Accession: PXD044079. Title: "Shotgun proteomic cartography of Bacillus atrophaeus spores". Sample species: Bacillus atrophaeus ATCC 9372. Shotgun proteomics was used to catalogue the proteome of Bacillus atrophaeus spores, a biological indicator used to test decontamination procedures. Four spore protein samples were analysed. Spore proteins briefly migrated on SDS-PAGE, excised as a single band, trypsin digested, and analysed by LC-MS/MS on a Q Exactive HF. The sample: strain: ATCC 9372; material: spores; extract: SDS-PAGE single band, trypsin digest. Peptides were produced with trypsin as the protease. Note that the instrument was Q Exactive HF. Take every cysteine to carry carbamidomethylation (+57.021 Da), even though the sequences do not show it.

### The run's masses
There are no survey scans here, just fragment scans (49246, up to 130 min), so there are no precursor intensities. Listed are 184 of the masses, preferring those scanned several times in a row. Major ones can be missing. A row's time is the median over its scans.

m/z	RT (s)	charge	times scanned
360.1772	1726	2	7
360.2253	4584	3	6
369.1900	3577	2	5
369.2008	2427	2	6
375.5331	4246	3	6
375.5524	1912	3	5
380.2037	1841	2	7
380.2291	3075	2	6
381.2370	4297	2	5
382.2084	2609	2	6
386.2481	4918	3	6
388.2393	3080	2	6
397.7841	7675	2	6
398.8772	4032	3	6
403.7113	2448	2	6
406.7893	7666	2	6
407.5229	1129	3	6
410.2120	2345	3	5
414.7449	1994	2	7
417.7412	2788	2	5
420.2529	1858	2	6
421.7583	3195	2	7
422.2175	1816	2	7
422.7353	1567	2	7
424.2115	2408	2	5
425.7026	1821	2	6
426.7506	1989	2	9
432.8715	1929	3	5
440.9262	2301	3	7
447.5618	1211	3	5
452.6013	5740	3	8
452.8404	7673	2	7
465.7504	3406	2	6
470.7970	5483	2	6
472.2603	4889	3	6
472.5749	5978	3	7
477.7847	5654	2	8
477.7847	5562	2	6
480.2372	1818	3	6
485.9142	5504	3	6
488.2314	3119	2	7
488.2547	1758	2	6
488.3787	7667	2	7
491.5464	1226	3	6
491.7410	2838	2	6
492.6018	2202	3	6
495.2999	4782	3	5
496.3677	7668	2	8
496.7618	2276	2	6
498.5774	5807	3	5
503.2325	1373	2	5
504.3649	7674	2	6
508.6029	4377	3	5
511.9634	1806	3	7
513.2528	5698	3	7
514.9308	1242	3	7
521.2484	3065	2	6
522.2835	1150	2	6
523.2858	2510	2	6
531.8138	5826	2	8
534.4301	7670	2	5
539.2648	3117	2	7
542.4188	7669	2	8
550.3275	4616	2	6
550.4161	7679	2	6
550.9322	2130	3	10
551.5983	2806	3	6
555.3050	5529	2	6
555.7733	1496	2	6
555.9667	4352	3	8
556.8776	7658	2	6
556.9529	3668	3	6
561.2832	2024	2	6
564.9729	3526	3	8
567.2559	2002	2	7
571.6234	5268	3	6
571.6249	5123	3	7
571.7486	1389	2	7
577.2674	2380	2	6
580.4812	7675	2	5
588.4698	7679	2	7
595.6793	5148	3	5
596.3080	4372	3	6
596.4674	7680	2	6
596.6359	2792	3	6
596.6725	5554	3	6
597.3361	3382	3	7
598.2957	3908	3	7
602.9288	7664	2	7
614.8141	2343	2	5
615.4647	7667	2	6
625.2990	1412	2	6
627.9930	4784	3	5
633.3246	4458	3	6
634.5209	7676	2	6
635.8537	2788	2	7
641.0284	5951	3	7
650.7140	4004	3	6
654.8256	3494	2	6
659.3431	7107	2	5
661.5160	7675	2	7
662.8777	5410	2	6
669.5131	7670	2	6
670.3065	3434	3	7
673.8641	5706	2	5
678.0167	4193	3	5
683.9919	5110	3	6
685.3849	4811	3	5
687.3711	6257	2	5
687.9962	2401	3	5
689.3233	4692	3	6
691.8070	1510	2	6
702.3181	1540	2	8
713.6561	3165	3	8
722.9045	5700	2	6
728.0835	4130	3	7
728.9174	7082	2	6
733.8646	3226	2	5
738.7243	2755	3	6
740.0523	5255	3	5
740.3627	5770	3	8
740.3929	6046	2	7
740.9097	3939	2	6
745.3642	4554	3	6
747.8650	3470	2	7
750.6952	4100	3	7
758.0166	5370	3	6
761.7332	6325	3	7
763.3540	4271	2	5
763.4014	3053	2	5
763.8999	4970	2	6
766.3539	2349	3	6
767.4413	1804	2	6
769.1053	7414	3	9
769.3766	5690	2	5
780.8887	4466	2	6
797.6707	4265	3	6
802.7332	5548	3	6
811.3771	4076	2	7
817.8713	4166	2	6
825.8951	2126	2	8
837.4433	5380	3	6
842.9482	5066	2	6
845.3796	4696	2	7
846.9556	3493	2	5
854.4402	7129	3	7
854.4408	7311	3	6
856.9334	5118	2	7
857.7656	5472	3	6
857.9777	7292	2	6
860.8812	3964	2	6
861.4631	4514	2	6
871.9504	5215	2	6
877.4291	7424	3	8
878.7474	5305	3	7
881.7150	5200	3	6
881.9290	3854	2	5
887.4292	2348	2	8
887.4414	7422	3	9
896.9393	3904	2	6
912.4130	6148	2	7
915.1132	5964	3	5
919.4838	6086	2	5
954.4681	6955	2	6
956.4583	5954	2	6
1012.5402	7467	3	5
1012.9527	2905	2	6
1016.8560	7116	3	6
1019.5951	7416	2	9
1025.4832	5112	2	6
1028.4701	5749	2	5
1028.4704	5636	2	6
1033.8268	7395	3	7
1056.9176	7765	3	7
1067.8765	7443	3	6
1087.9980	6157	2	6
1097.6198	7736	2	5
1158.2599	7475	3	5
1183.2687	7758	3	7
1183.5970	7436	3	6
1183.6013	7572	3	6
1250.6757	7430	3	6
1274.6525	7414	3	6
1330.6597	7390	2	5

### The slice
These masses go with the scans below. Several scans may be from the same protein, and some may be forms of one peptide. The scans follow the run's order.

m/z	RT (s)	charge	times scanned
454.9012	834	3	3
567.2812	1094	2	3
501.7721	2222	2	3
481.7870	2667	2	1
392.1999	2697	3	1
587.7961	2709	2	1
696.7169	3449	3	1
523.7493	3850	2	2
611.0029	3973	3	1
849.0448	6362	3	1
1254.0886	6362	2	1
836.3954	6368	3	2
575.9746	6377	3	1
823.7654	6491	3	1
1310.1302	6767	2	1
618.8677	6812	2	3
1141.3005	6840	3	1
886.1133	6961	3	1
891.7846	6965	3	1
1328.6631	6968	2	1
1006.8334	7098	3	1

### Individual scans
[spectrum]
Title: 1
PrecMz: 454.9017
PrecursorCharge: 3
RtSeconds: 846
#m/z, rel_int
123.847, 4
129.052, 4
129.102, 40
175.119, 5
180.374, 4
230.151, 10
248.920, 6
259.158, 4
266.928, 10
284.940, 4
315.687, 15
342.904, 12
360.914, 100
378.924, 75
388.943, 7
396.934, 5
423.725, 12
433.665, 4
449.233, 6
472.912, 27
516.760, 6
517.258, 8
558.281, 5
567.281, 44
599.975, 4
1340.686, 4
Likeliest peptide: TKTADTDEGLRR
How sure: 0.90
Close rivals: none in contention
Fragment annotation:
* 175.119 = y(1)
* 315.687 = y(5)++
* 423.725 = y(7)++
* 516.760 = y(9)++
* 567.281 = y(10)++
* 230.151 = b(2)
* 517.258 = b(5)
* 558.281 = y(10)-H2O++
* 449.233 = precursor-NH3+++

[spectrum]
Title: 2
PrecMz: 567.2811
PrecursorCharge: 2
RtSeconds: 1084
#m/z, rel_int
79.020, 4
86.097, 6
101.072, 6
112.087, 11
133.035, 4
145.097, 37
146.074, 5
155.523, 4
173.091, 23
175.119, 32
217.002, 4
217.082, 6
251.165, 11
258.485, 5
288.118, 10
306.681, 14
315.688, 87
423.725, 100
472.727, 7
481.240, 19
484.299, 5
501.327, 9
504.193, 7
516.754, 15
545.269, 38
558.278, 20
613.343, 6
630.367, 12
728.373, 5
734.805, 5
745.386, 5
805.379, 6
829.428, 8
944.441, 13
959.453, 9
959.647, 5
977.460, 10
Relative to scan 1, the neutral mass is about 229.14 Da lighter. Shared peaks include that scan's y(1), y(5)++, y(7)++ and y(9)++. Moved by the same mass: that scan's b(5) to 288.118 (b(3) here).
Likeliest peptide: TADTDEGLRR
How sure: 0.99
Close rivals: none in contention
Fragment annotation:
* 175.119 = y(1)
* 501.327 = y(4)
* 630.367 = y(5)
* 315.688 = y(5)++
* 745.386 = y(6)
* 423.725 = y(7)++
* 481.240 = y(8)++
* 516.754 = y(9)++
* 173.091 = b(2)
* 288.118 = b(3)
* 504.193 = b(5)
* 959.453 = b(9)
* 484.299 = y(4)-NH3
* 613.343 = y(5)-NH3
* 306.681 = y(5)-H2O++
* 728.373 = y(6)-NH3
* 829.428 = y(7)-NH3
* 944.441 = y(8)-NH3
* 472.727 = y(8)-NH3++
* 145.097 = a(2)
* 558.278 = precursor-H2O++
* 217.082 = int. DT
* 86.097 = imm(L/I)
* 112.087 = imm(R-NH3)

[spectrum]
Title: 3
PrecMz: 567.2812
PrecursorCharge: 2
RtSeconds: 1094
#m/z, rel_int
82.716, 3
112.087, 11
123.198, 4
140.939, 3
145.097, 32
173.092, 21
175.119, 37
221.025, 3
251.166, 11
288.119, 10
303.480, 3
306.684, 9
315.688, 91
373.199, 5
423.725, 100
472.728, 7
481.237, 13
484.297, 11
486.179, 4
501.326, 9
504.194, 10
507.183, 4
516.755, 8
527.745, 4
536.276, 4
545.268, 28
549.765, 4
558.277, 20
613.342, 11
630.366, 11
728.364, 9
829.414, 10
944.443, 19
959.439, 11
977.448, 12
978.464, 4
Same precursor as scan 2 and at about the same time. Recurring here: scan 2's b(9), y(1), y(4), y(5), y(5)++, y(7)++, y(8)++ and y(9)++.
Likeliest peptide: TADTDEGLRR
How sure: 0.99
Close rivals: none in contention
Fragment annotation:
* 175.119 = y(1)
* 501.326 = y(4)
* 630.366 = y(5)
* 315.688 = y(5)++
* 373.199 = y(6)++
* 423.725 = y(7)++
* 481.237 = y(8)++
* 516.755 = y(9)++
* 173.092 = b(2)
* 288.119 = b(3)
* 504.194 = b(5)
* 959.439 = b(9)
* 484.297 = y(4)-NH3
* 613.342 = y(5)-NH3
* 306.684 = y(5)-H2O++
* 728.364 = y(6)-NH3
* 829.414 = y(7)-NH3
* 944.443 = y(8)-NH3
* 472.728 = y(8)-NH3++
* 486.179 = b(5)-H2O
* 145.097 = a(2)
* 558.277 = precursor-H2O++
* 112.087 = imm(R-NH3)

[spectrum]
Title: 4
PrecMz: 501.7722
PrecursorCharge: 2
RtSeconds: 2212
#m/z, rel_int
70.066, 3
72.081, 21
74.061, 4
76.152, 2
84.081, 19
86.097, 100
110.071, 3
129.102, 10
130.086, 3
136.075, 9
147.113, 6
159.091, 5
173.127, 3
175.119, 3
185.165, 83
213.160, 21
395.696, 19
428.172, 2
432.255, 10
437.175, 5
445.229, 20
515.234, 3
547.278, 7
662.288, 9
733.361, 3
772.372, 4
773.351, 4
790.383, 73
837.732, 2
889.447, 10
Likeliest peptide: IVGWDREK
How sure: 0.99
Close rivals: none in contention
Fragment annotation:
* 147.113 = y(1)
* 432.255 = y(3)
* 547.278 = y(4)
* 733.361 = y(5)
* 790.383 = y(6)
* 395.696 = y(6)++
* 889.447 = y(7)
* 445.229 = y(7)++
* 213.160 = b(2)
* 129.102 = y(1)-H2O
* 130.086 = y(1)-NH3
* 772.372 = y(6)-H2O
* 773.351 = y(6)-NH3
* 185.165 = a(2)
* 515.234 = int. GWDR
* 72.081 = imm(V)
* 84.081 = imm(K-NH3)
* 86.097 = imm(L/I)
* 159.091 = imm(W)

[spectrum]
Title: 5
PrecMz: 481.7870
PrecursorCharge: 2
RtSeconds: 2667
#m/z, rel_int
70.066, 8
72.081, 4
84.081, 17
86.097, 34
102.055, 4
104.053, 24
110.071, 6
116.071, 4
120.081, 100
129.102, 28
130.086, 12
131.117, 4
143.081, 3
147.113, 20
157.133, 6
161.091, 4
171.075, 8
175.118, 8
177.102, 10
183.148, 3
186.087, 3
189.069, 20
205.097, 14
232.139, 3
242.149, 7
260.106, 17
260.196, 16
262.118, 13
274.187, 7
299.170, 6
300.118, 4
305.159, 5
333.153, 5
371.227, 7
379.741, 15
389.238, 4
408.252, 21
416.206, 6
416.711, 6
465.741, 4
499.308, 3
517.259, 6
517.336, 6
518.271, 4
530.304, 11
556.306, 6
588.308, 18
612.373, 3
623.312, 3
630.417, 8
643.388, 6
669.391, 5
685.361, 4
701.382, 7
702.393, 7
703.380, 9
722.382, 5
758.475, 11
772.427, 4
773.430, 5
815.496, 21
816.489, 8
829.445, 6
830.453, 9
Likeliest peptide: FGGALKELK
How sure: 0.99
Close rivals: none in contention
Fragment annotation:
* 147.113 = y(1)
* 260.196 = y(2)
* 389.238 = y(3)
* 517.336 = y(4)
* 630.417 = y(5)
* 758.475 = y(7)
* 379.741 = y(7)++
* 815.496 = y(8)
* 408.252 = y(8)++
* 205.097 = b(2)
* 262.118 = b(3)
* 333.153 = b(4)
* 703.380 = b(7)
* 129.102 = y(1)-H2O
* 130.086 = y(1)-NH3
* 371.227 = y(3)-H2O
* 685.361 = b(7)-H2O
* 177.102 = a(2)
* 305.159 = a(4)
* 186.087 = int. GGA
* 242.149 = int. GAL
* 299.170 = int. GGAL
* 84.081 = imm(K-NH3)
* 86.097 = imm(L/I)
* 102.055 = imm(E)
* 120.081 = imm(F)

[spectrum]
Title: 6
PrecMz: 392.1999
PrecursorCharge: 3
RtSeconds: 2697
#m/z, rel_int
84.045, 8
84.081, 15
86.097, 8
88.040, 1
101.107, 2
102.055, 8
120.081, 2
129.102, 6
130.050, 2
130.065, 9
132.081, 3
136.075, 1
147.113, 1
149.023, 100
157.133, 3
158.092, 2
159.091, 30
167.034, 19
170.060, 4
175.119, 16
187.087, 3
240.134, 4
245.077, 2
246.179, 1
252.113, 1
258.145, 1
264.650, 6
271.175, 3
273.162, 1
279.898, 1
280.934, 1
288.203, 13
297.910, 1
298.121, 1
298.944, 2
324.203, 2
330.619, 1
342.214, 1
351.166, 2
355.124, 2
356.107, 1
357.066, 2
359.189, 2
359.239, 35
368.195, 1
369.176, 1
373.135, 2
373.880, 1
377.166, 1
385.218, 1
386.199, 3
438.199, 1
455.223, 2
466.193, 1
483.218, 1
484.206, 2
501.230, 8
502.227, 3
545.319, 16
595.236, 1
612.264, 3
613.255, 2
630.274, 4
Likeliest peptide: KEQDEWALR
How sure: 0.99
Close rivals: none in contention
Fragment annotation:
* 175.119 = y(1)
* 288.203 = y(2)
* 359.239 = y(3)
* 545.319 = y(4)
* 273.162 = y(4)++
* 258.145 = b(2)
* 386.199 = b(3)
* 501.230 = b(4)
* 630.274 = b(5)
* 158.092 = y(1)-NH3
* 271.175 = y(2)-NH3
* 342.214 = y(3)-NH3
* 264.650 = y(4)-NH3++
* 240.134 = b(2)-H2O
* 368.195 = b(3)-H2O
* 369.176 = b(3)-NH3
* 483.218 = b(4)-H2O
* 484.206 = b(4)-NH3
* 612.264 = b(5)-H2O
* 101.107 = a(1)
* 245.077 = int. DE
* 355.124 = int. EQD-H2O
* 373.135 = int. EQD
* 84.045 = imm(E-H2O)
* 84.081 = imm(K-NH3)
* 86.097 = imm(L/I)
* 88.040 = imm(D)
* 102.055 = imm(E)
* 159.091 = imm(W)

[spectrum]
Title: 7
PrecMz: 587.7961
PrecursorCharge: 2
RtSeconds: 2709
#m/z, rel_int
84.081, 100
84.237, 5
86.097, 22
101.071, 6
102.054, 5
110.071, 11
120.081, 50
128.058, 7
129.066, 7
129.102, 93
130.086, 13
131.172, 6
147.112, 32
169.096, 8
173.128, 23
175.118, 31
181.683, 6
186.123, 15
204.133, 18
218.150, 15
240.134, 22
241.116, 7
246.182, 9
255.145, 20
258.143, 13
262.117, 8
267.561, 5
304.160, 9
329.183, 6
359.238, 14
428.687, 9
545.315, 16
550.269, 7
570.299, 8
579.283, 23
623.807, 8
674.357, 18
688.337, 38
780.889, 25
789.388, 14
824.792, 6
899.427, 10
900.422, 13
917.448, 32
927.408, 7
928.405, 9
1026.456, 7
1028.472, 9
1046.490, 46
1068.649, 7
The same neutral mass as scan 6, at another charge and at about the same time. The peaks in common include scan 6's b(2), y(1), y(3) and y(4).
Likeliest peptide: KEQDEWALR
How sure: 0.99
Close rivals: none in contention
Fragment annotation:
* 175.118 = y(1)
* 359.238 = y(3)
* 545.315 = y(4)
* 674.357 = y(5)
* 789.388 = y(6)
* 917.448 = y(7)
* 1046.490 = y(8)
* 258.143 = b(2)
* 899.427 = y(7)-H2O
* 900.422 = y(7)-NH3
* 1028.472 = y(8)-H2O
* 240.134 = b(2)-H2O
* 241.116 = b(2)-NH3
* 579.283 = precursor-NH3++
* 84.081 = imm(K-NH3)
* 86.097 = imm(L/I)
* 101.071 = imm(Q)
* 102.054 = imm(E)

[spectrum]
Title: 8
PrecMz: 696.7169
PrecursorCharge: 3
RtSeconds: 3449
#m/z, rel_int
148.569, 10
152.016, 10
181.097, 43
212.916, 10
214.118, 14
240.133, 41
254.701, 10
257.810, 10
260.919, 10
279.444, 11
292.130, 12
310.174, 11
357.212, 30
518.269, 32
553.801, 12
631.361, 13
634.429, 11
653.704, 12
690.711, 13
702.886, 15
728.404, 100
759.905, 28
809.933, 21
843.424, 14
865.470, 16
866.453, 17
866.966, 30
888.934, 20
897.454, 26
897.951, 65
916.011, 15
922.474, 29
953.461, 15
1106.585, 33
Likeliest peptide: EKVNVNGGAIALGHPIGASGAR
How sure: 0.90
Close rivals: none in contention
Fragment annotation:
* 518.269 = y(6)
* 631.361 = y(7)
* 728.404 = y(8)
* 865.470 = y(9)
* 922.474 = y(10)
* 1106.585 = y(12)
* 553.801 = y(12)++
* 702.886 = y(16)++
* 759.905 = y(17)++
* 866.453 = y(19)++
* 916.011 = y(20)++
* 357.212 = b(3)
* 240.133 = b(2)-H2O
* 690.711 = precursor-H2O+++
* 214.118 = int. VN

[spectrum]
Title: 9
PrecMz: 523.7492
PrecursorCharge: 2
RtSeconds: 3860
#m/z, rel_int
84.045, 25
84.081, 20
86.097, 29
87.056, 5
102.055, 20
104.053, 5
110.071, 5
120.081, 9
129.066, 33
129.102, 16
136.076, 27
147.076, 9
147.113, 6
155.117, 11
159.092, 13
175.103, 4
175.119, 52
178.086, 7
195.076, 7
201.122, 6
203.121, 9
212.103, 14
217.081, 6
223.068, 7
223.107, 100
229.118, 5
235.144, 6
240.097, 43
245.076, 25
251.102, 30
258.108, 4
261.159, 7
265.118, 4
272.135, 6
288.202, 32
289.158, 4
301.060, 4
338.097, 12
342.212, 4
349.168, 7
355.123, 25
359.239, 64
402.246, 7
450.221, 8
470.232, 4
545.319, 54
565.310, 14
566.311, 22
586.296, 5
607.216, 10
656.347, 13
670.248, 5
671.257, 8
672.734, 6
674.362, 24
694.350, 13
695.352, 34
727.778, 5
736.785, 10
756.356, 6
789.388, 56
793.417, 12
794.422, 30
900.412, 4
Compared with scan 7, this peptide measures about 128.09 Da lighter. Shared peaks include that scan's y(1), y(3), y(4), y(5) and y(6).
Likeliest peptide: EQDEWALR
How sure: 0.99
Close rivals: none in contention
Fragment annotation:
* 175.119 = y(1)
* 288.202 = y(2)
* 359.239 = y(3)
* 545.319 = y(4)
* 674.362 = y(5)
* 789.388 = y(6)
* 258.108 = b(2)
* 342.212 = y(3)-NH3
* 656.347 = y(5)-H2O
* 900.412 = y(7)-NH3
* 450.221 = y(7)-H2O++
* 240.097 = b(2)-H2O
* 355.123 = b(3)-H2O
* 670.248 = b(5)-H2O
* 102.055 = a(1)
* 217.081 = int. DE-CO
* 245.076 = int. DE
* 84.045 = imm(E-H2O)
* 86.097 = imm(L/I)
* 159.092 = imm(W)
Likely also present: SYVEYLNR (2+), giving b(2) 251.102, y(3) 402.246, y(4) 565.310, y(5) 694.350, y(6) 793.417

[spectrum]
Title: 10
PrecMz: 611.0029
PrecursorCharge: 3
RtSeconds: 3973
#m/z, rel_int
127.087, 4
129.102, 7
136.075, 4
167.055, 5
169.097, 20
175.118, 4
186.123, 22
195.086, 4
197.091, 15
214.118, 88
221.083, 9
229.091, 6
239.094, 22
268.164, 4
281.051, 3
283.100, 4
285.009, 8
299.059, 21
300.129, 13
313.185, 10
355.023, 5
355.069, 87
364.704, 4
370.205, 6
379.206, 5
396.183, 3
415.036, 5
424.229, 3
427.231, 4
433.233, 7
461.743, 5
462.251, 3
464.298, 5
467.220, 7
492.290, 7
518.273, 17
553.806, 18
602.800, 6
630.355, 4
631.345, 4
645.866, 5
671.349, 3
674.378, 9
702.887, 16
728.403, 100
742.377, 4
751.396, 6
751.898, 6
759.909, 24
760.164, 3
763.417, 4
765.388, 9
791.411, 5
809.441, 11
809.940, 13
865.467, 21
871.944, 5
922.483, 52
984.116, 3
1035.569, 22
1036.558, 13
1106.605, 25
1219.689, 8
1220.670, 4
Relative to scan 8, the neutral mass is about 257.14 Da lighter. Shared peaks include that scan's y(6), y(8), y(9), y(10), y(12), y(12)++, y(16)++ and y(17)++.
Likeliest peptide: VNVNGGAIALGHPIGASGAR
How sure: 0.99
Close rivals: none in contention
Fragment annotation:
* 175.118 = y(1)
* 518.273 = y(6)
* 631.345 = y(7)
* 728.403 = y(8)
* 364.704 = y(8)++
* 865.467 = y(9)
* 433.233 = y(9)++
* 922.483 = y(10)
* 461.743 = y(10)++
* 1035.569 = y(11)
* 1106.605 = y(12)
* 553.806 = y(12)++
* 1219.689 = y(13)
* 645.866 = y(14)++
* 674.378 = y(15)++
* 702.887 = y(16)++
* 759.909 = y(17)++
* 809.441 = y(18)++
* 214.118 = b(2)
* 313.185 = b(3)
* 427.231 = b(4)
* 424.229 = y(9)-H2O++
* 751.396 = y(17)-NH3++
* 197.091 = b(2)-NH3
* 467.220 = b(5)-NH3
* 186.123 = a(2)
* 195.086 = int. GH
* 229.091 = int. NGG
* 268.164 = int. PIG
* 300.129 = int. NGGA
* 379.206 = int. ALGH
* 751.898 = y(17)-NH3++ isotope
* 809.940 = y(18)++ isotope

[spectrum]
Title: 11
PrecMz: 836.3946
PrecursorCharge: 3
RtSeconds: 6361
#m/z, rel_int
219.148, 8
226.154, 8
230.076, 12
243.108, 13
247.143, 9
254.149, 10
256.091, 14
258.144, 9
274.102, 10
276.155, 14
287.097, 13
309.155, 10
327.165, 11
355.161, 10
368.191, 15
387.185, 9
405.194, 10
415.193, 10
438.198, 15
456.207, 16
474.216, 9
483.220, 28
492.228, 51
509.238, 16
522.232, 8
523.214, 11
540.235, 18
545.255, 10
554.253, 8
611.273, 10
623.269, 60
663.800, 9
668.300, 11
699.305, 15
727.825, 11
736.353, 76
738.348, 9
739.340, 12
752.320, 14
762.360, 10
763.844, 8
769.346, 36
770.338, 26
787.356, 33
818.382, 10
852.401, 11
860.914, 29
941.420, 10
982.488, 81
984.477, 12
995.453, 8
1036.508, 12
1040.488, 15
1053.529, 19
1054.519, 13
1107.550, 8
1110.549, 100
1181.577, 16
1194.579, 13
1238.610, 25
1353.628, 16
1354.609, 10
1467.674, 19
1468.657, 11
Likeliest peptide: EGSVTAGNAPGVNDGAGAFVLMSEEK
How sure: 0.99
Close rivals: none in contention
Fragment annotation:
* 276.155 = y(2)
* 405.194 = y(3)
* 492.228 = y(4)
* 623.269 = y(5)
* 736.353 = y(6)
* 982.488 = y(8)
* 1053.529 = y(9)
* 1110.549 = y(10)
* 1181.577 = y(11)
* 1238.610 = y(12)
* 1353.628 = y(13)
* 1467.674 = y(14)
* 860.914 = y(17)++
* 274.102 = b(3)
* 474.216 = b(5)
* 545.255 = b(6)
* 787.356 = b(9)
* 941.420 = b(11)
* 1040.488 = b(12)
* 258.144 = y(2)-H2O
* 387.185 = y(3)-H2O
* 818.382 = y(7)-NH3
* 1036.508 = y(9)-NH3
* 852.401 = y(17)-NH3++
* 256.091 = b(3)-H2O
* 355.161 = b(4)-H2O
* 456.207 = b(5)-H2O
* 769.346 = b(9)-H2O
* 770.338 = b(9)-NH3
* 219.148 = int. FV-CO
* 230.076 = int. ND
* 243.108 = int. AGN
* 247.143 = int. FV
* 254.149 = int. PGV
* 287.097 = int. NDG
* 368.191 = int. PGVN
* 483.220 = int. PGVND
* 540.235 = int. PGVNDG

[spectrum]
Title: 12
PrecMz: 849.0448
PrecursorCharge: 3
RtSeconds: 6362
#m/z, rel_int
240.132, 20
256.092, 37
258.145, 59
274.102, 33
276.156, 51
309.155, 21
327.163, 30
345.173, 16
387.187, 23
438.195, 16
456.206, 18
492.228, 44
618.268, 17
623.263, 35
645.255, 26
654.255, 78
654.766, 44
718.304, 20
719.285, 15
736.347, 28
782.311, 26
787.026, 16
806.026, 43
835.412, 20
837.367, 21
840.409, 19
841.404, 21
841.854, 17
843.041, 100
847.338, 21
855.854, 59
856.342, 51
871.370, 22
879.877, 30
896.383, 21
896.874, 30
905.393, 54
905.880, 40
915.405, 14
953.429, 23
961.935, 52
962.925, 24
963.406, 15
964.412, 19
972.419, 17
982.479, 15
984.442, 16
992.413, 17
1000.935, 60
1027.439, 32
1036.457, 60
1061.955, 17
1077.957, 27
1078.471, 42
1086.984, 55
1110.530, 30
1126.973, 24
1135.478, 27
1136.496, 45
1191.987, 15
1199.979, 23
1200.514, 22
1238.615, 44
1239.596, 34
Against scan 11, the neutral mass is about 37.95 Da heavier. The peaks in common include that scan's b(3), y(2), y(4), y(5), y(6), y(8), y(10) and y(12). Moved by the same mass, divided by the ion's charge: that scan's y(17)++ to 879.877.
Likeliest peptide: EGSVTAGNAPGVNDGAGAFVLMSEEK and a calcium ion in place of two protons (+37.947 Da), position not fixed by the fragments
How sure: 0.90
Close rivals: none in contention
Fragment annotation:
* 276.156 = y(2)
* 492.228 = y(4)
* 623.263 = y(5)
* 736.347 = y(6)
* 835.412 = y(7)
* 982.479 = y(8)
* 1110.530 = y(10)
* 1238.615 = y(12)
* 879.877 = y(17)++
* 915.405 = y(18)++
* 972.419 = y(19)++
* 1000.935 = y(20)++
* 1036.457 = y(21)++
* 1086.984 = y(22)++
* 1136.496 = y(23)++
* 806.026 = y(25)+++
* 274.102 = b(3)
* 258.145 = y(2)-H2O
* 387.187 = y(3)-H2O
* 871.370 = y(17)-NH3++
* 963.406 = y(19)-H2O++
* 992.413 = y(20)-NH3++
* 1027.439 = y(21)-H2O++
* 1077.957 = y(22)-H2O++
* 1078.471 = y(22)-NH3++
* 256.092 = b(3)-H2O
* 456.206 = b(5)-H2O
* 843.041 = precursor-H2O+++
* 345.173 = int. GSVT

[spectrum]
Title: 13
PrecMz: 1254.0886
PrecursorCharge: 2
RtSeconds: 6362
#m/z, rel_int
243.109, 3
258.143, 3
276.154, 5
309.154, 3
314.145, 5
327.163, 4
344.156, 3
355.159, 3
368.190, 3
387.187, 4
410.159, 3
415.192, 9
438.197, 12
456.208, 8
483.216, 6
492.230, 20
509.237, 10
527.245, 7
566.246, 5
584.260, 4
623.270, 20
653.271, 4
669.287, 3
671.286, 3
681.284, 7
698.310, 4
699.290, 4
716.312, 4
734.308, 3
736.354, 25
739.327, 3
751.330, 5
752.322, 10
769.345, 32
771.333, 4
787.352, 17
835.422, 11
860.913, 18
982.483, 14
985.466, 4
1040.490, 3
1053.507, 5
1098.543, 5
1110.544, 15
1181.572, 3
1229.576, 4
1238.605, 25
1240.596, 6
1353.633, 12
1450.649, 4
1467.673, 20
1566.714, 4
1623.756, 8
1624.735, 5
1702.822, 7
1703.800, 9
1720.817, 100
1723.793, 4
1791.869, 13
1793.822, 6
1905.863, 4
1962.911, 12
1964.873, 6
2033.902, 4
The same neutral mass as scan 11, in a different charge state and at about the same time. Recurring here: that scan's y(6), y(8), y(10), y(11), y(12), y(13), y(14) and y(17)++.
Likeliest peptide: EGSVTAGNAPGVNDGAGAFVLMSEEK
How sure: 0.99
Close rivals: none in contention
Fragment annotation:
* 276.154 = y(2)
* 492.230 = y(4)
* 623.270 = y(5)
* 736.354 = y(6)
* 835.422 = y(7)
* 982.483 = y(8)
* 1110.544 = y(10)
* 1181.572 = y(11)
* 1238.605 = y(12)
* 1353.633 = y(13)
* 1467.673 = y(14)
* 1623.756 = y(16)
* 1720.817 = y(17)
* 860.913 = y(17)++
* 1791.869 = y(18)
* 1962.911 = y(20)
* 716.312 = b(8)
* 787.352 = b(9)
* 1040.490 = b(12)
* 258.143 = y(2)-H2O
* 387.187 = y(3)-H2O
* 1450.649 = y(14)-NH3
* 1702.822 = y(17)-H2O
* 1703.800 = y(17)-NH3
* 355.159 = b(4)-H2O
* 456.208 = b(5)-H2O
* 527.245 = b(6)-H2O
* 584.260 = b(7)-H2O
* 698.310 = b(8)-H2O
* 699.290 = b(8)-NH3
* 769.345 = b(9)-H2O
* 243.109 = int. AGN
* 314.145 = int. AGNA
* 344.156 = int. TAGN
* 368.190 = int. PGVN
* 483.216 = int. PGVND

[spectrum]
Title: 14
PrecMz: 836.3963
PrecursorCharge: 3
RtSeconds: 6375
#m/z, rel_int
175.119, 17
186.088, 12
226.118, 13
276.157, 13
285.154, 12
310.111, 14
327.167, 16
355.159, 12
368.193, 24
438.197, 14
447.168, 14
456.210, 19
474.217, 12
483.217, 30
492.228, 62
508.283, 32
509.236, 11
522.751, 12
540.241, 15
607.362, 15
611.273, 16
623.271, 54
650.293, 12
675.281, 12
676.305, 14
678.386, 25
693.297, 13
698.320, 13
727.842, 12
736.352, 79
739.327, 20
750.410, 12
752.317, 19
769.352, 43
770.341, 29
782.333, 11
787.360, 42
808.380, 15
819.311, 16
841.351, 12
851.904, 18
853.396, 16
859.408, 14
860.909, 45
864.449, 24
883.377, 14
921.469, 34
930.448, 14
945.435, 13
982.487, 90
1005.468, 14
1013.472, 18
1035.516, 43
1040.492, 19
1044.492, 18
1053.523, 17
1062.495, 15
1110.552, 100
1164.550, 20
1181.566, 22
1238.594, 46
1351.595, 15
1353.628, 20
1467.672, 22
The same neutral mass as scan 13, in a different charge state and at about the same time. Shared peaks include that scan's y(5), y(6), y(8), y(10), y(12), y(13), y(14) and y(17)++.
Likeliest peptide: EGSVTAGNAPGVNDGAGAFVLMSEEK
How sure: 0.99
Close rivals: none in contention
Fragment annotation:
* 276.157 = y(2)
* 492.228 = y(4)
* 623.271 = y(5)
* 736.352 = y(6)
* 982.487 = y(8)
* 1053.523 = y(9)
* 1110.552 = y(10)
* 1238.594 = y(12)
* 1353.628 = y(13)
* 1467.672 = y(14)
* 860.909 = y(17)++
* 474.217 = b(5)
* 787.360 = b(9)
* 1040.492 = b(12)
* 1035.516 = y(9)-H2O
* 1164.550 = y(11)-NH3
* 851.904 = y(17)-H2O++
* 355.159 = b(4)-H2O
* 456.210 = b(5)-H2O
* 186.088 = int. NA
* 226.118 = int. APG
* 368.193 = int. PGVN
* 483.217 = int. PGVND
* 540.241 = int. PGVNDG

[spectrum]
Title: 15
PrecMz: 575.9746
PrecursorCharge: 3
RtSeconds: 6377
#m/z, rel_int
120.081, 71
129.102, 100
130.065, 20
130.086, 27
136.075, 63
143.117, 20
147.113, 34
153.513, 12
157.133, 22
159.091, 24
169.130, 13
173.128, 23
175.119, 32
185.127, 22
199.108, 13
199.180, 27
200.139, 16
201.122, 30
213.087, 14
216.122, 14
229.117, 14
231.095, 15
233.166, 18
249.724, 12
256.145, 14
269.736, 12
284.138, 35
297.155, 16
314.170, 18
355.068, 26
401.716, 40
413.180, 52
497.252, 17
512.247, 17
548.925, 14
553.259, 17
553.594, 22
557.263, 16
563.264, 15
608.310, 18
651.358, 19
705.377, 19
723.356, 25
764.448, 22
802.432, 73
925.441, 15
Likeliest peptide: LAEVPWEVPTETINK
How sure: 0.90
Close rivals: none in contention
Fragment annotation:
* 147.113 = y(1)
* 705.377 = y(6)
* 802.432 = y(7)
* 401.716 = y(7)++
* 185.127 = b(2)
* 314.170 = b(3)
* 129.102 = y(1)-H2O
* 130.086 = y(1)-NH3
* 157.133 = a(2)
* 413.180 = int. PWE
* 512.247 = int. EVPW
* 159.091 = imm(W)

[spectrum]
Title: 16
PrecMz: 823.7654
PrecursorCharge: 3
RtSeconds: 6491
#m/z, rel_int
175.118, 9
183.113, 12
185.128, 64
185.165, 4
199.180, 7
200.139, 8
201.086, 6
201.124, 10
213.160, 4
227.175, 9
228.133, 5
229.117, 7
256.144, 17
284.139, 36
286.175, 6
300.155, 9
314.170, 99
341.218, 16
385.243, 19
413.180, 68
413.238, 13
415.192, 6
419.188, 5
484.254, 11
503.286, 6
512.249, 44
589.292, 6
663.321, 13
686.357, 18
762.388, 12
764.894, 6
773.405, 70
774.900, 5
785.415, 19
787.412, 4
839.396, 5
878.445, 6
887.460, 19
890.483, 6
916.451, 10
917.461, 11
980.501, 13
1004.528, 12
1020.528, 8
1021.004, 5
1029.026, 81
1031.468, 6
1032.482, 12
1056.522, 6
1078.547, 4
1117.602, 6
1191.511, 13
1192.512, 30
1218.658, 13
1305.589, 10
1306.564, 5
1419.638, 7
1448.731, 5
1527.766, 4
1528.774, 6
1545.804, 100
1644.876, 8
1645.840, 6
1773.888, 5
Relative to scan 15, the neutral mass is about 743.37 Da heavier. Recurring here: that scan's b(2) and b(3). Moved by the same mass, divided by the ion's charge: that scan's y(1) to 890.483 (y(8) here), y(6) to 1448.731 (y(13) here), y(7) to 1545.804 (y(14) here), y(7)++ to 773.405 (y(14)++ here).
Likeliest peptide: LAEVPWEVPTETINKVCASGLR
How sure: 0.99
Close rivals: none in contention
Fragment annotation:
* 175.118 = y(1)
* 503.286 = y(5)
* 663.321 = y(6)
* 762.388 = y(7)
* 890.483 = y(8)
* 1004.528 = y(9)
* 1117.602 = y(10)
* 1218.658 = y(11)
* 1448.731 = y(13)
* 1545.804 = y(14)
* 773.405 = y(14)++
* 1644.876 = y(15)
* 887.460 = y(16)++
* 980.501 = y(17)++
* 1029.026 = y(18)++
* 1078.547 = y(19)++
* 185.128 = b(2)
* 314.170 = b(3)
* 413.238 = b(4)
* 1528.774 = y(14)-NH3
* 764.894 = y(14)-NH3++
* 878.445 = y(16)-H2O++
* 286.175 = a(3)
* 385.243 = a(4)
* 200.139 = int. IN-CO
* 201.086 = int. AE
* 201.124 = int. EV-CO
* 228.133 = int. IN
* 229.117 = int. EV
* 256.144 = int. PW-CO
* 284.139 = int. PW
* 300.155 = int. AEV
* 413.180 = int. PWE
* 512.249 = int. EVPW

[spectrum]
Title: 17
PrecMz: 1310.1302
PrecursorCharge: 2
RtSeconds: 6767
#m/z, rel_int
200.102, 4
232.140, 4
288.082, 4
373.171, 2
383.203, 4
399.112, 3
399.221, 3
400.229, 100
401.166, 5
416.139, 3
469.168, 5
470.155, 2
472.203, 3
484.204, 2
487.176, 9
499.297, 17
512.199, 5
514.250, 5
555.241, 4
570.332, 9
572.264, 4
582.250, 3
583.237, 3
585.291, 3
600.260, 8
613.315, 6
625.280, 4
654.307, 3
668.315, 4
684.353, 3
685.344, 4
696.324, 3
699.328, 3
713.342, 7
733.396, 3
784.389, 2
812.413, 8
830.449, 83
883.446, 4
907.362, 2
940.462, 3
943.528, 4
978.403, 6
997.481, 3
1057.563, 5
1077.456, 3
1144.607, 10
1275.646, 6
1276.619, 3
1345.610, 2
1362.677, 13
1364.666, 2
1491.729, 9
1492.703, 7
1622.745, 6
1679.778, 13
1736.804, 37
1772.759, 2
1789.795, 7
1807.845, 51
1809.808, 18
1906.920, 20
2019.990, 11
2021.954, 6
Likeliest peptide: AQDGDILVAGGMESMSNIPYAVPAGR
How sure: 0.99
Close rivals: none in contention
Fragment annotation:
* 232.140 = y(2)
* 400.229 = y(4)
* 499.297 = y(5)
* 570.332 = y(6)
* 733.396 = y(7)
* 830.449 = y(8)
* 943.528 = y(9)
* 1057.563 = y(10)
* 1144.607 = y(11)
* 1275.646 = y(12)
* 1362.677 = y(13)
* 1491.729 = y(14)
* 1622.745 = y(15)
* 1679.778 = y(16)
* 1736.804 = y(17)
* 1807.845 = y(18)
* 1906.920 = y(19)
* 2019.990 = y(20)
* 200.102 = b(2)
* 487.176 = b(5)
* 600.260 = b(6)
* 713.342 = b(7)
* 812.413 = b(8)
* 883.446 = b(9)
* 940.462 = b(10)
* 997.481 = b(11)
* 1789.795 = b(18)
* 383.203 = y(4)-NH3
* 469.168 = b(5)-H2O
* 470.155 = b(5)-NH3
* 582.250 = b(6)-H2O
* 583.237 = b(6)-NH3
* 696.324 = b(7)-NH3
* 1772.759 = b(18)-NH3
* 572.264 = a(6)
* 685.344 = a(7)
* 288.082 = int. DGD
* 399.221 = int. GDIL
* 401.166 = int. DGDI
* 416.139 = int. QDGD

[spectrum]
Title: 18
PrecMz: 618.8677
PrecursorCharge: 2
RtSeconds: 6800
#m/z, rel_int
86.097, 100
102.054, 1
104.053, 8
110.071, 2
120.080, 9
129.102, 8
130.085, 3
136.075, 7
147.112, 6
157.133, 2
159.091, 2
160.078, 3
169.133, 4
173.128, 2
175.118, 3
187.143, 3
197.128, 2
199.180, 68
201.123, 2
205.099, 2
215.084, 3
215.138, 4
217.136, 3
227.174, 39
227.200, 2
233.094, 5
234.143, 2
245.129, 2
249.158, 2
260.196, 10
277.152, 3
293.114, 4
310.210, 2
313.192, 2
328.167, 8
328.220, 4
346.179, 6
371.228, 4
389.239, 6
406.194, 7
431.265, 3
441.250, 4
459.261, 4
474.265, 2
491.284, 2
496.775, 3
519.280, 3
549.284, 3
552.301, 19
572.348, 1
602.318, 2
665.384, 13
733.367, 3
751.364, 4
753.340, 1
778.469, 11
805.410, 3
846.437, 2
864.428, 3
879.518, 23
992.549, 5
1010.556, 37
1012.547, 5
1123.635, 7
Likeliest peptide: ILMTLIYELK
How sure: 0.99
Close rivals: none in contention
Fragment annotation:
* 147.112 = y(1)
* 260.196 = y(2)
* 389.239 = y(3)
* 552.301 = y(4)
* 665.384 = y(5)
* 778.469 = y(6)
* 879.518 = y(7)
* 1010.556 = y(8)
* 1123.635 = y(9)
* 227.174 = b(2)
* 459.261 = b(4)
* 572.348 = b(5)
* 129.102 = y(1)-H2O
* 130.085 = y(1)-NH3
* 371.228 = y(3)-H2O
* 992.549 = y(8)-H2O
* 496.775 = y(8)-H2O++
* 441.250 = b(4)-H2O
* 199.180 = a(2)
* 431.265 = a(4)
* 187.143 = int. TL-CO
* 197.128 = int. TL-H2O
* 205.099 = int. MT-CO
* 215.084 = int. MT-H2O
* 215.138 = int. TL
* 217.136 = int. LM-CO
* 233.094 = int. MT
* 245.129 = int. LM
* 249.158 = int. IY-CO
* 277.152 = int. IY
* 293.114 = int. YE
* 310.210 = int. TLI-H2O
* 328.167 = int. LMT-H2O
* 328.220 = int. TLI
* 346.179 = int. LMT
* 406.194 = int. IYE
* 491.284 = int. TLIY
* 519.280 = int. LIYE
* 86.097 = imm(L/I)
* 102.054 = imm(E)
* 104.053 = imm(M)
* 136.075 = imm(Y)

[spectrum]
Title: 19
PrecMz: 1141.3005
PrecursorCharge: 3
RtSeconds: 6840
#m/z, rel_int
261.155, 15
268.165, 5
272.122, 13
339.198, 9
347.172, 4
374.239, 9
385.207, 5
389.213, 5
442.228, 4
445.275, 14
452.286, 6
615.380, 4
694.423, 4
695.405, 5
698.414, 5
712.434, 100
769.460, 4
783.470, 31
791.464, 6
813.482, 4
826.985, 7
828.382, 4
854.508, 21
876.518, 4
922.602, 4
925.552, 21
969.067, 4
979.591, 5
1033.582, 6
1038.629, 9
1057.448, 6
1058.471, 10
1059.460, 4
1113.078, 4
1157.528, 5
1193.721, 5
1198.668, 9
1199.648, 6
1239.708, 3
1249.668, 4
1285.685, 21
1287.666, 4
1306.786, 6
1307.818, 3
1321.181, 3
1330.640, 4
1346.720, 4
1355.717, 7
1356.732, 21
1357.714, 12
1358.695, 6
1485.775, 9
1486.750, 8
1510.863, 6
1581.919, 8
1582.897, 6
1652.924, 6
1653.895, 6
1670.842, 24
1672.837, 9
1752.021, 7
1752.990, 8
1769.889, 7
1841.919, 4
Likeliest peptide: AAELGKKPLATILGFAAVGQEASCLAAAPGLAINK
How sure: 0.99
Close rivals: none in contention
Fragment annotation:
* 261.155 = y(2)
* 374.239 = y(3)
* 445.275 = y(4)
* 615.380 = y(6)
* 712.434 = y(7)
* 783.470 = y(8)
* 854.508 = y(9)
* 925.552 = y(10)
* 1038.629 = y(11)
* 1198.668 = y(12)
* 1285.685 = y(13)
* 1356.732 = y(14)
* 1485.775 = y(15)
* 1670.842 = y(17)
* 1769.889 = y(18)
* 272.122 = b(3)
* 385.207 = b(4)
* 442.228 = b(5)
* 698.414 = b(7)
* 979.591 = b(10)
* 1193.721 = b(12)
* 1306.786 = b(13)
* 1581.919 = b(16)
* 791.464 = b(16)++
* 826.985 = b(17)++
* 1752.021 = b(18)
* 876.518 = b(18)++
* 969.067 = b(20)++
* 1033.582 = b(21)++
* 1355.717 = b(28)++
* 695.405 = y(7)-NH3
* 1346.720 = b(28)-H2O++
* 268.165 = int. PGL
* 339.198 = int. APGL
* 347.172 = int. GFAA
* 452.286 = int. PGLAI

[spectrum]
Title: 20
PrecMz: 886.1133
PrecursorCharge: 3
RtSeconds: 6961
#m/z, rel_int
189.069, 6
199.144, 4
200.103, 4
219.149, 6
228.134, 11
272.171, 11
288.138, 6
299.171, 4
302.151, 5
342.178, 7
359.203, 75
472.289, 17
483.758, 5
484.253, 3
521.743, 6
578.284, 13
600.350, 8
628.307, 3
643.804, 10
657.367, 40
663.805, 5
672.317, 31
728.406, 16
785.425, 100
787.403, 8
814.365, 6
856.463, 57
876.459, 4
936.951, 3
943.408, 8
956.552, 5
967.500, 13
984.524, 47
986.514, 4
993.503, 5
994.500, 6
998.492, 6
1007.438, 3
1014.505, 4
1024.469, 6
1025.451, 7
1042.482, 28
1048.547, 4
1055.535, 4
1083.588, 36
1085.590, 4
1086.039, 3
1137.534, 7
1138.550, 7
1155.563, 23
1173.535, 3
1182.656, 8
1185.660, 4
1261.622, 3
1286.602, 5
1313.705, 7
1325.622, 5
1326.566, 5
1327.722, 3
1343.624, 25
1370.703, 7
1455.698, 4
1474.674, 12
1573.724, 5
Likeliest peptide: AGINGSQADEVIMGMVVQAGAGQIPSR
How sure: 0.99
Close rivals: none in contention
Fragment annotation:
* 359.203 = y(3)
* 472.289 = y(4)
* 600.350 = y(5)
* 657.367 = y(6)
* 728.406 = y(7)
* 785.425 = y(8)
* 856.463 = y(9)
* 984.524 = y(10)
* 1083.588 = y(11)
* 1182.656 = y(12)
* 1313.705 = y(13)
* 1370.703 = y(14)
* 628.307 = b(7)
* 814.365 = b(9)
* 943.408 = b(10)
* 1042.482 = b(11)
* 1155.563 = b(12)
* 1286.602 = b(13)
* 1343.624 = b(14)
* 1474.674 = b(15)
* 1573.724 = b(16)
* 342.178 = y(3)-NH3
* 228.134 = y(4)-NH3++
* 967.500 = y(10)-NH3
* 483.758 = y(10)-H2O++
* 484.253 = y(10)-NH3++
* 1024.469 = b(11)-H2O
* 1025.451 = b(11)-NH3
* 1137.534 = b(12)-H2O
* 1138.550 = b(12)-NH3
* 1325.622 = b(14)-H2O
* 189.069 = int. MG
* 199.144 = int. VV
* 200.103 = int. QA
* 288.138 = int. GMV
* 299.171 = int. VQA
* 302.151 = int. IMG

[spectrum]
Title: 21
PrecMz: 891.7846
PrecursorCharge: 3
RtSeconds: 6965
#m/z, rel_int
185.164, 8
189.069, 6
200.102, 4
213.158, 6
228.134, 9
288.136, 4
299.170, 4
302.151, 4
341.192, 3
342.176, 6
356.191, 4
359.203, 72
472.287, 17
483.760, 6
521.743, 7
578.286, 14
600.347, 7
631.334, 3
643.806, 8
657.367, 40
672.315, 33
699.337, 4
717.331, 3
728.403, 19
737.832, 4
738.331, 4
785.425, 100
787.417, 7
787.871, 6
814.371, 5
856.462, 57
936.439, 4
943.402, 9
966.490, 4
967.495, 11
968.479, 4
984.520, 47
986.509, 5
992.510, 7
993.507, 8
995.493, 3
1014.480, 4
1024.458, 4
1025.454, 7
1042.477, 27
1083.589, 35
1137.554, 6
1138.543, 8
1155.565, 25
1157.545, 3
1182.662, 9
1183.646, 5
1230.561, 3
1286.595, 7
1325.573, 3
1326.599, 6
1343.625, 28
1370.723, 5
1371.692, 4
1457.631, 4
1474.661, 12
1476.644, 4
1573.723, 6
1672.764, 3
Likeliest peptide: AGINGSQADEVIMGM(+15.99)VVQAGAGQIPSR at M+1
How sure: 0.90
Close rivals: none in contention
Fragment annotation:
* 359.203 = y(3)
* 472.287 = y(4)
* 600.347 = y(5)
* 657.367 = y(6)
* 728.403 = y(7)
* 785.425 = y(8)
* 856.462 = y(9)
* 984.520 = y(10)
* 1083.589 = y(11)
* 1182.662 = y(12)
* 356.191 = b(4)
* 699.337 = b(8)
* 814.371 = b(9)
* 943.402 = b(10)
* 1042.477 = b(11)
* 1155.565 = b(12)
* 1286.595 = b(13)
* 1343.625 = b(14)
* 341.192 = y(3)-H2O
* 342.176 = y(3)-NH3
* 228.134 = y(4)-NH3++
* 967.495 = y(10)-NH3
* 483.760 = y(10)-H2O++
* 1025.454 = b(11)-NH3
* 1137.554 = b(12)-H2O
* 1138.543 = b(12)-NH3
* 1326.599 = b(14)-NH3
* 1014.480 = a(11)
* 185.164 = int. VI-CO
* 189.069 = int. MG
* 200.102 = int. QA
* 213.158 = int. VI
* 299.170 = int. VQA
* 302.151 = int. IMG

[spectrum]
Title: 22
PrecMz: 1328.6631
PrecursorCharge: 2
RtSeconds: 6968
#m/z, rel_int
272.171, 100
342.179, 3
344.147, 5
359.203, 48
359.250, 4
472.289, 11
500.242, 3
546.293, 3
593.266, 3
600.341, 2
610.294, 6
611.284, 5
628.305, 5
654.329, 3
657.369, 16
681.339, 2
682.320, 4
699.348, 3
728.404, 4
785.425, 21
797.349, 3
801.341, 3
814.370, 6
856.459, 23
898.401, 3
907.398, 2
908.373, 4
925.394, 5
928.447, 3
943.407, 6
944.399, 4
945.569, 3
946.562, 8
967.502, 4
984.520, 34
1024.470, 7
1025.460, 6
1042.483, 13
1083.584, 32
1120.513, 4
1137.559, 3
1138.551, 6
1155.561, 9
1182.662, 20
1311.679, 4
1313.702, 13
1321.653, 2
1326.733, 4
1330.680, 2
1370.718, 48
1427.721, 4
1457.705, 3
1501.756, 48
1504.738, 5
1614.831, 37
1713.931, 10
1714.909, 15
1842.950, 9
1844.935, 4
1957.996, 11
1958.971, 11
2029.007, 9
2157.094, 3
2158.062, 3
Same neutral mass as scan 20, at another charge and at about the same time. Recurring here: that scan's y(7), y(8), y(9), y(10), y(11), y(12), y(13) and y(14).
Likeliest peptide: AGINGSQADEVIMGMVVQAGAGQIPSR
How sure: 0.99
Close rivals: none in contention
Fragment annotation:
* 359.203 = y(3)
* 472.289 = y(4)
* 600.341 = y(5)
* 657.369 = y(6)
* 728.404 = y(7)
* 785.425 = y(8)
* 856.459 = y(9)
* 984.520 = y(10)
* 1083.584 = y(11)
* 1182.662 = y(12)
* 1313.702 = y(13)
* 1370.718 = y(14)
* 1501.756 = y(15)
* 1614.831 = y(16)
* 1713.931 = y(17)
* 1842.950 = y(18)
* 1957.996 = y(19)
* 2029.007 = y(20)
* 2157.094 = y(21)
* 500.242 = b(6)
* 628.305 = b(7)
* 699.348 = b(8)
* 814.370 = b(9)
* 943.407 = b(10)
* 1042.483 = b(11)
* 1155.561 = b(12)
* 342.179 = y(3)-NH3
* 967.502 = y(10)-NH3
* 610.294 = b(7)-H2O
* 611.284 = b(7)-NH3
* 681.339 = b(8)-H2O
* 682.320 = b(8)-NH3
* 797.349 = b(9)-NH3
* 925.394 = b(10)-H2O
* 1024.470 = b(11)-H2O
* 1025.460 = b(11)-NH3
* 1137.559 = b(12)-H2O
* 1138.551 = b(12)-NH3
* 344.147 = int. DEV

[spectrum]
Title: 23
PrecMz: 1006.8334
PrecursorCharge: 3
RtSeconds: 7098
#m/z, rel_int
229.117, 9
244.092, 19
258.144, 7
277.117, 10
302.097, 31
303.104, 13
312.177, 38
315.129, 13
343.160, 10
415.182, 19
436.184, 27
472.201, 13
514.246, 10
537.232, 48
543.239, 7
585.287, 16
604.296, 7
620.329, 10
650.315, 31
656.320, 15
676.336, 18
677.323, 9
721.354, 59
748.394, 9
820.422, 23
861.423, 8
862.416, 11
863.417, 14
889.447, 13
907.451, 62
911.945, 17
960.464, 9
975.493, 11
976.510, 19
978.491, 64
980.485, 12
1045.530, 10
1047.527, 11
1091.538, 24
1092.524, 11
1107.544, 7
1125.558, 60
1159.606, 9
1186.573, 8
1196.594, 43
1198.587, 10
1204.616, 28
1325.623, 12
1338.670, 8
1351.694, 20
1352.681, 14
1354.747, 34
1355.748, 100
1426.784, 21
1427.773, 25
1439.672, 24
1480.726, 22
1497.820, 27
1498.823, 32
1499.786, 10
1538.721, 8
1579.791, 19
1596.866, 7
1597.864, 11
Likeliest peptide: KTGFSVQDIDLFEVNEAFASVALTCEK
How sure: 0.99
Close rivals: none in contention
Fragment annotation:
* 436.184 = y(3)
* 537.232 = y(4)
* 650.315 = y(5)
* 721.354 = y(6)
* 820.422 = y(7)
* 907.451 = y(8)
* 978.491 = y(9)
* 1125.558 = y(10)
* 1196.594 = y(11)
* 1325.623 = y(12)
* 1439.672 = y(13)
* 1538.721 = y(14)
* 620.329 = b(6)
* 748.394 = b(7)
* 863.417 = b(8)
* 976.510 = b(9)
* 1091.538 = b(10)
* 1204.616 = b(11)
* 1351.694 = b(12)
* 676.336 = b(12)++
* 1480.726 = b(13)
* 1579.791 = b(14)
* 911.945 = b(16)++
* 258.144 = y(2)-H2O
* 889.447 = y(8)-H2O
* 960.464 = y(9)-H2O
* 1107.544 = y(10)-H2O
* 1047.527 = b(19)-H2O++
* 229.117 = int. DI
* 244.092 = int. QD
* 277.117 = int. FE
* 315.129 = int. NEA
* 343.160 = int. VQD
* 472.201 = int. QDID
Likely also present: DGEIVAAPVLALSLSFDHR (2+), giving b(3) 302.097, y(2) 312.177, b(4) 415.182, b(5) 514.246, b(6) 585.287, b(7) 656.320, y(7) 861.423, y(12) 1354.747

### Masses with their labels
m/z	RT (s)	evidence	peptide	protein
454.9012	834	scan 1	TKTADTDEGLRR	acetyl-CoA C-acetyltransferase (A0ABM5LYN8)
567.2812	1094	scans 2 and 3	TADTDEGLRR	acetyl-CoA C-acetyltransferase (A0ABM5LYN8)
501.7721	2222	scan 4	IVGWDREK	acetyl-CoA C-acetyltransferase (A0ABM5LYN8)
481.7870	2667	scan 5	FGGALKELK	acetyl-CoA C-acetyltransferase (A0ABM5LYN8)
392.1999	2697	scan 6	KEQDEWALR	acetyl-CoA C-acetyltransferase (A0ABM5LYN8)
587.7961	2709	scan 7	KEQDEWALR	acetyl-CoA C-acetyltransferase (A0ABM5LYN8)
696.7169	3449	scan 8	EKVNVNGGAIALGHPIGASGAR	acetyl-CoA C-acetyltransferase (A0ABM5LYN8)
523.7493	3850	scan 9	EQDEWALR	acetyl-CoA C-acetyltransferase (A0ABM5LYN8)
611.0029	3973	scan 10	VNVNGGAIALGHPIGASGAR	acetyl-CoA C-acetyltransferase (A0ABM5LYN8)
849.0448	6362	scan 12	EGSVTAGNAPGVNDGAGAFVLMSEEK with a calcium ion in place of two protons (+37.947 Da) (unlocalised)	acetyl-CoA C-acetyltransferase (A0ABM5LYN8)
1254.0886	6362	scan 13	EGSVTAGNAPGVNDGAGAFVLMSEEK	acetyl-CoA C-acetyltransferase (A0ABM5LYN8)
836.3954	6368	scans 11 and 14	EGSVTAGNAPGVNDGAGAFVLMSEEK	acetyl-CoA C-acetyltransferase (A0ABM5LYN8)
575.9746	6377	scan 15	LAEVPWEVPTETINK	acetyl-CoA C-acetyltransferase (A0ABM5LYN8)
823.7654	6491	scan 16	LAEVPWEVPTETINKVCASGLR	acetyl-CoA C-acetyltransferase (A0ABM5LYN8)
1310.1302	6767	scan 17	AQDGDILVAGGMESMSNIPYAVPAGR	acetyl-CoA C-acetyltransferase (A0ABM5LYN8)
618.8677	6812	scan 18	ILMTLIYELK	acetyl-CoA C-acetyltransferase (A0ABM5LYN8)
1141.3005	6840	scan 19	AAELGKKPLATILGFAAVGQEASCLAAAPGLAINK	acetyl-CoA C-acetyltransferase (A0ABM5LYN8)
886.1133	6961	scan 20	AGINGSQADEVIMGMVVQAGAGQIPSR	acetyl-CoA C-acetyltransferase (A0ABM5LYN8)
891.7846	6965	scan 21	AGINGSQADEVIMGM(+15.99)VVQAGAGQIPSR at M+1	acetyl-CoA C-acetyltransferase (A0ABM5LYN8)
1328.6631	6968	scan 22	AGINGSQADEVIMGMVVQAGAGQIPSR	acetyl-CoA C-acetyltransferase (A0ABM5LYN8)
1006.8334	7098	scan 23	KTGFSVQDIDLFEVNEAFASVALTCEK	acetyl-CoA C-acetyltransferase (A0ABM5LYN8)

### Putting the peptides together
- Scans 1, 2, 3, 4, 5, 6, 7, 8, 9, 10, 11, 12, 13, 14, 15, 16, 17, 18, 19, 20, 21, 22 and 23: 16 peptides of acetyl-CoA C-acetyltransferase (BATR1942_10390, A0ABM5LYN8). These scans cover residues 17-25, 41-67, 72-93, 104-129, 173-181, 211-222, 239-299 and 303-367 of its 393 residues.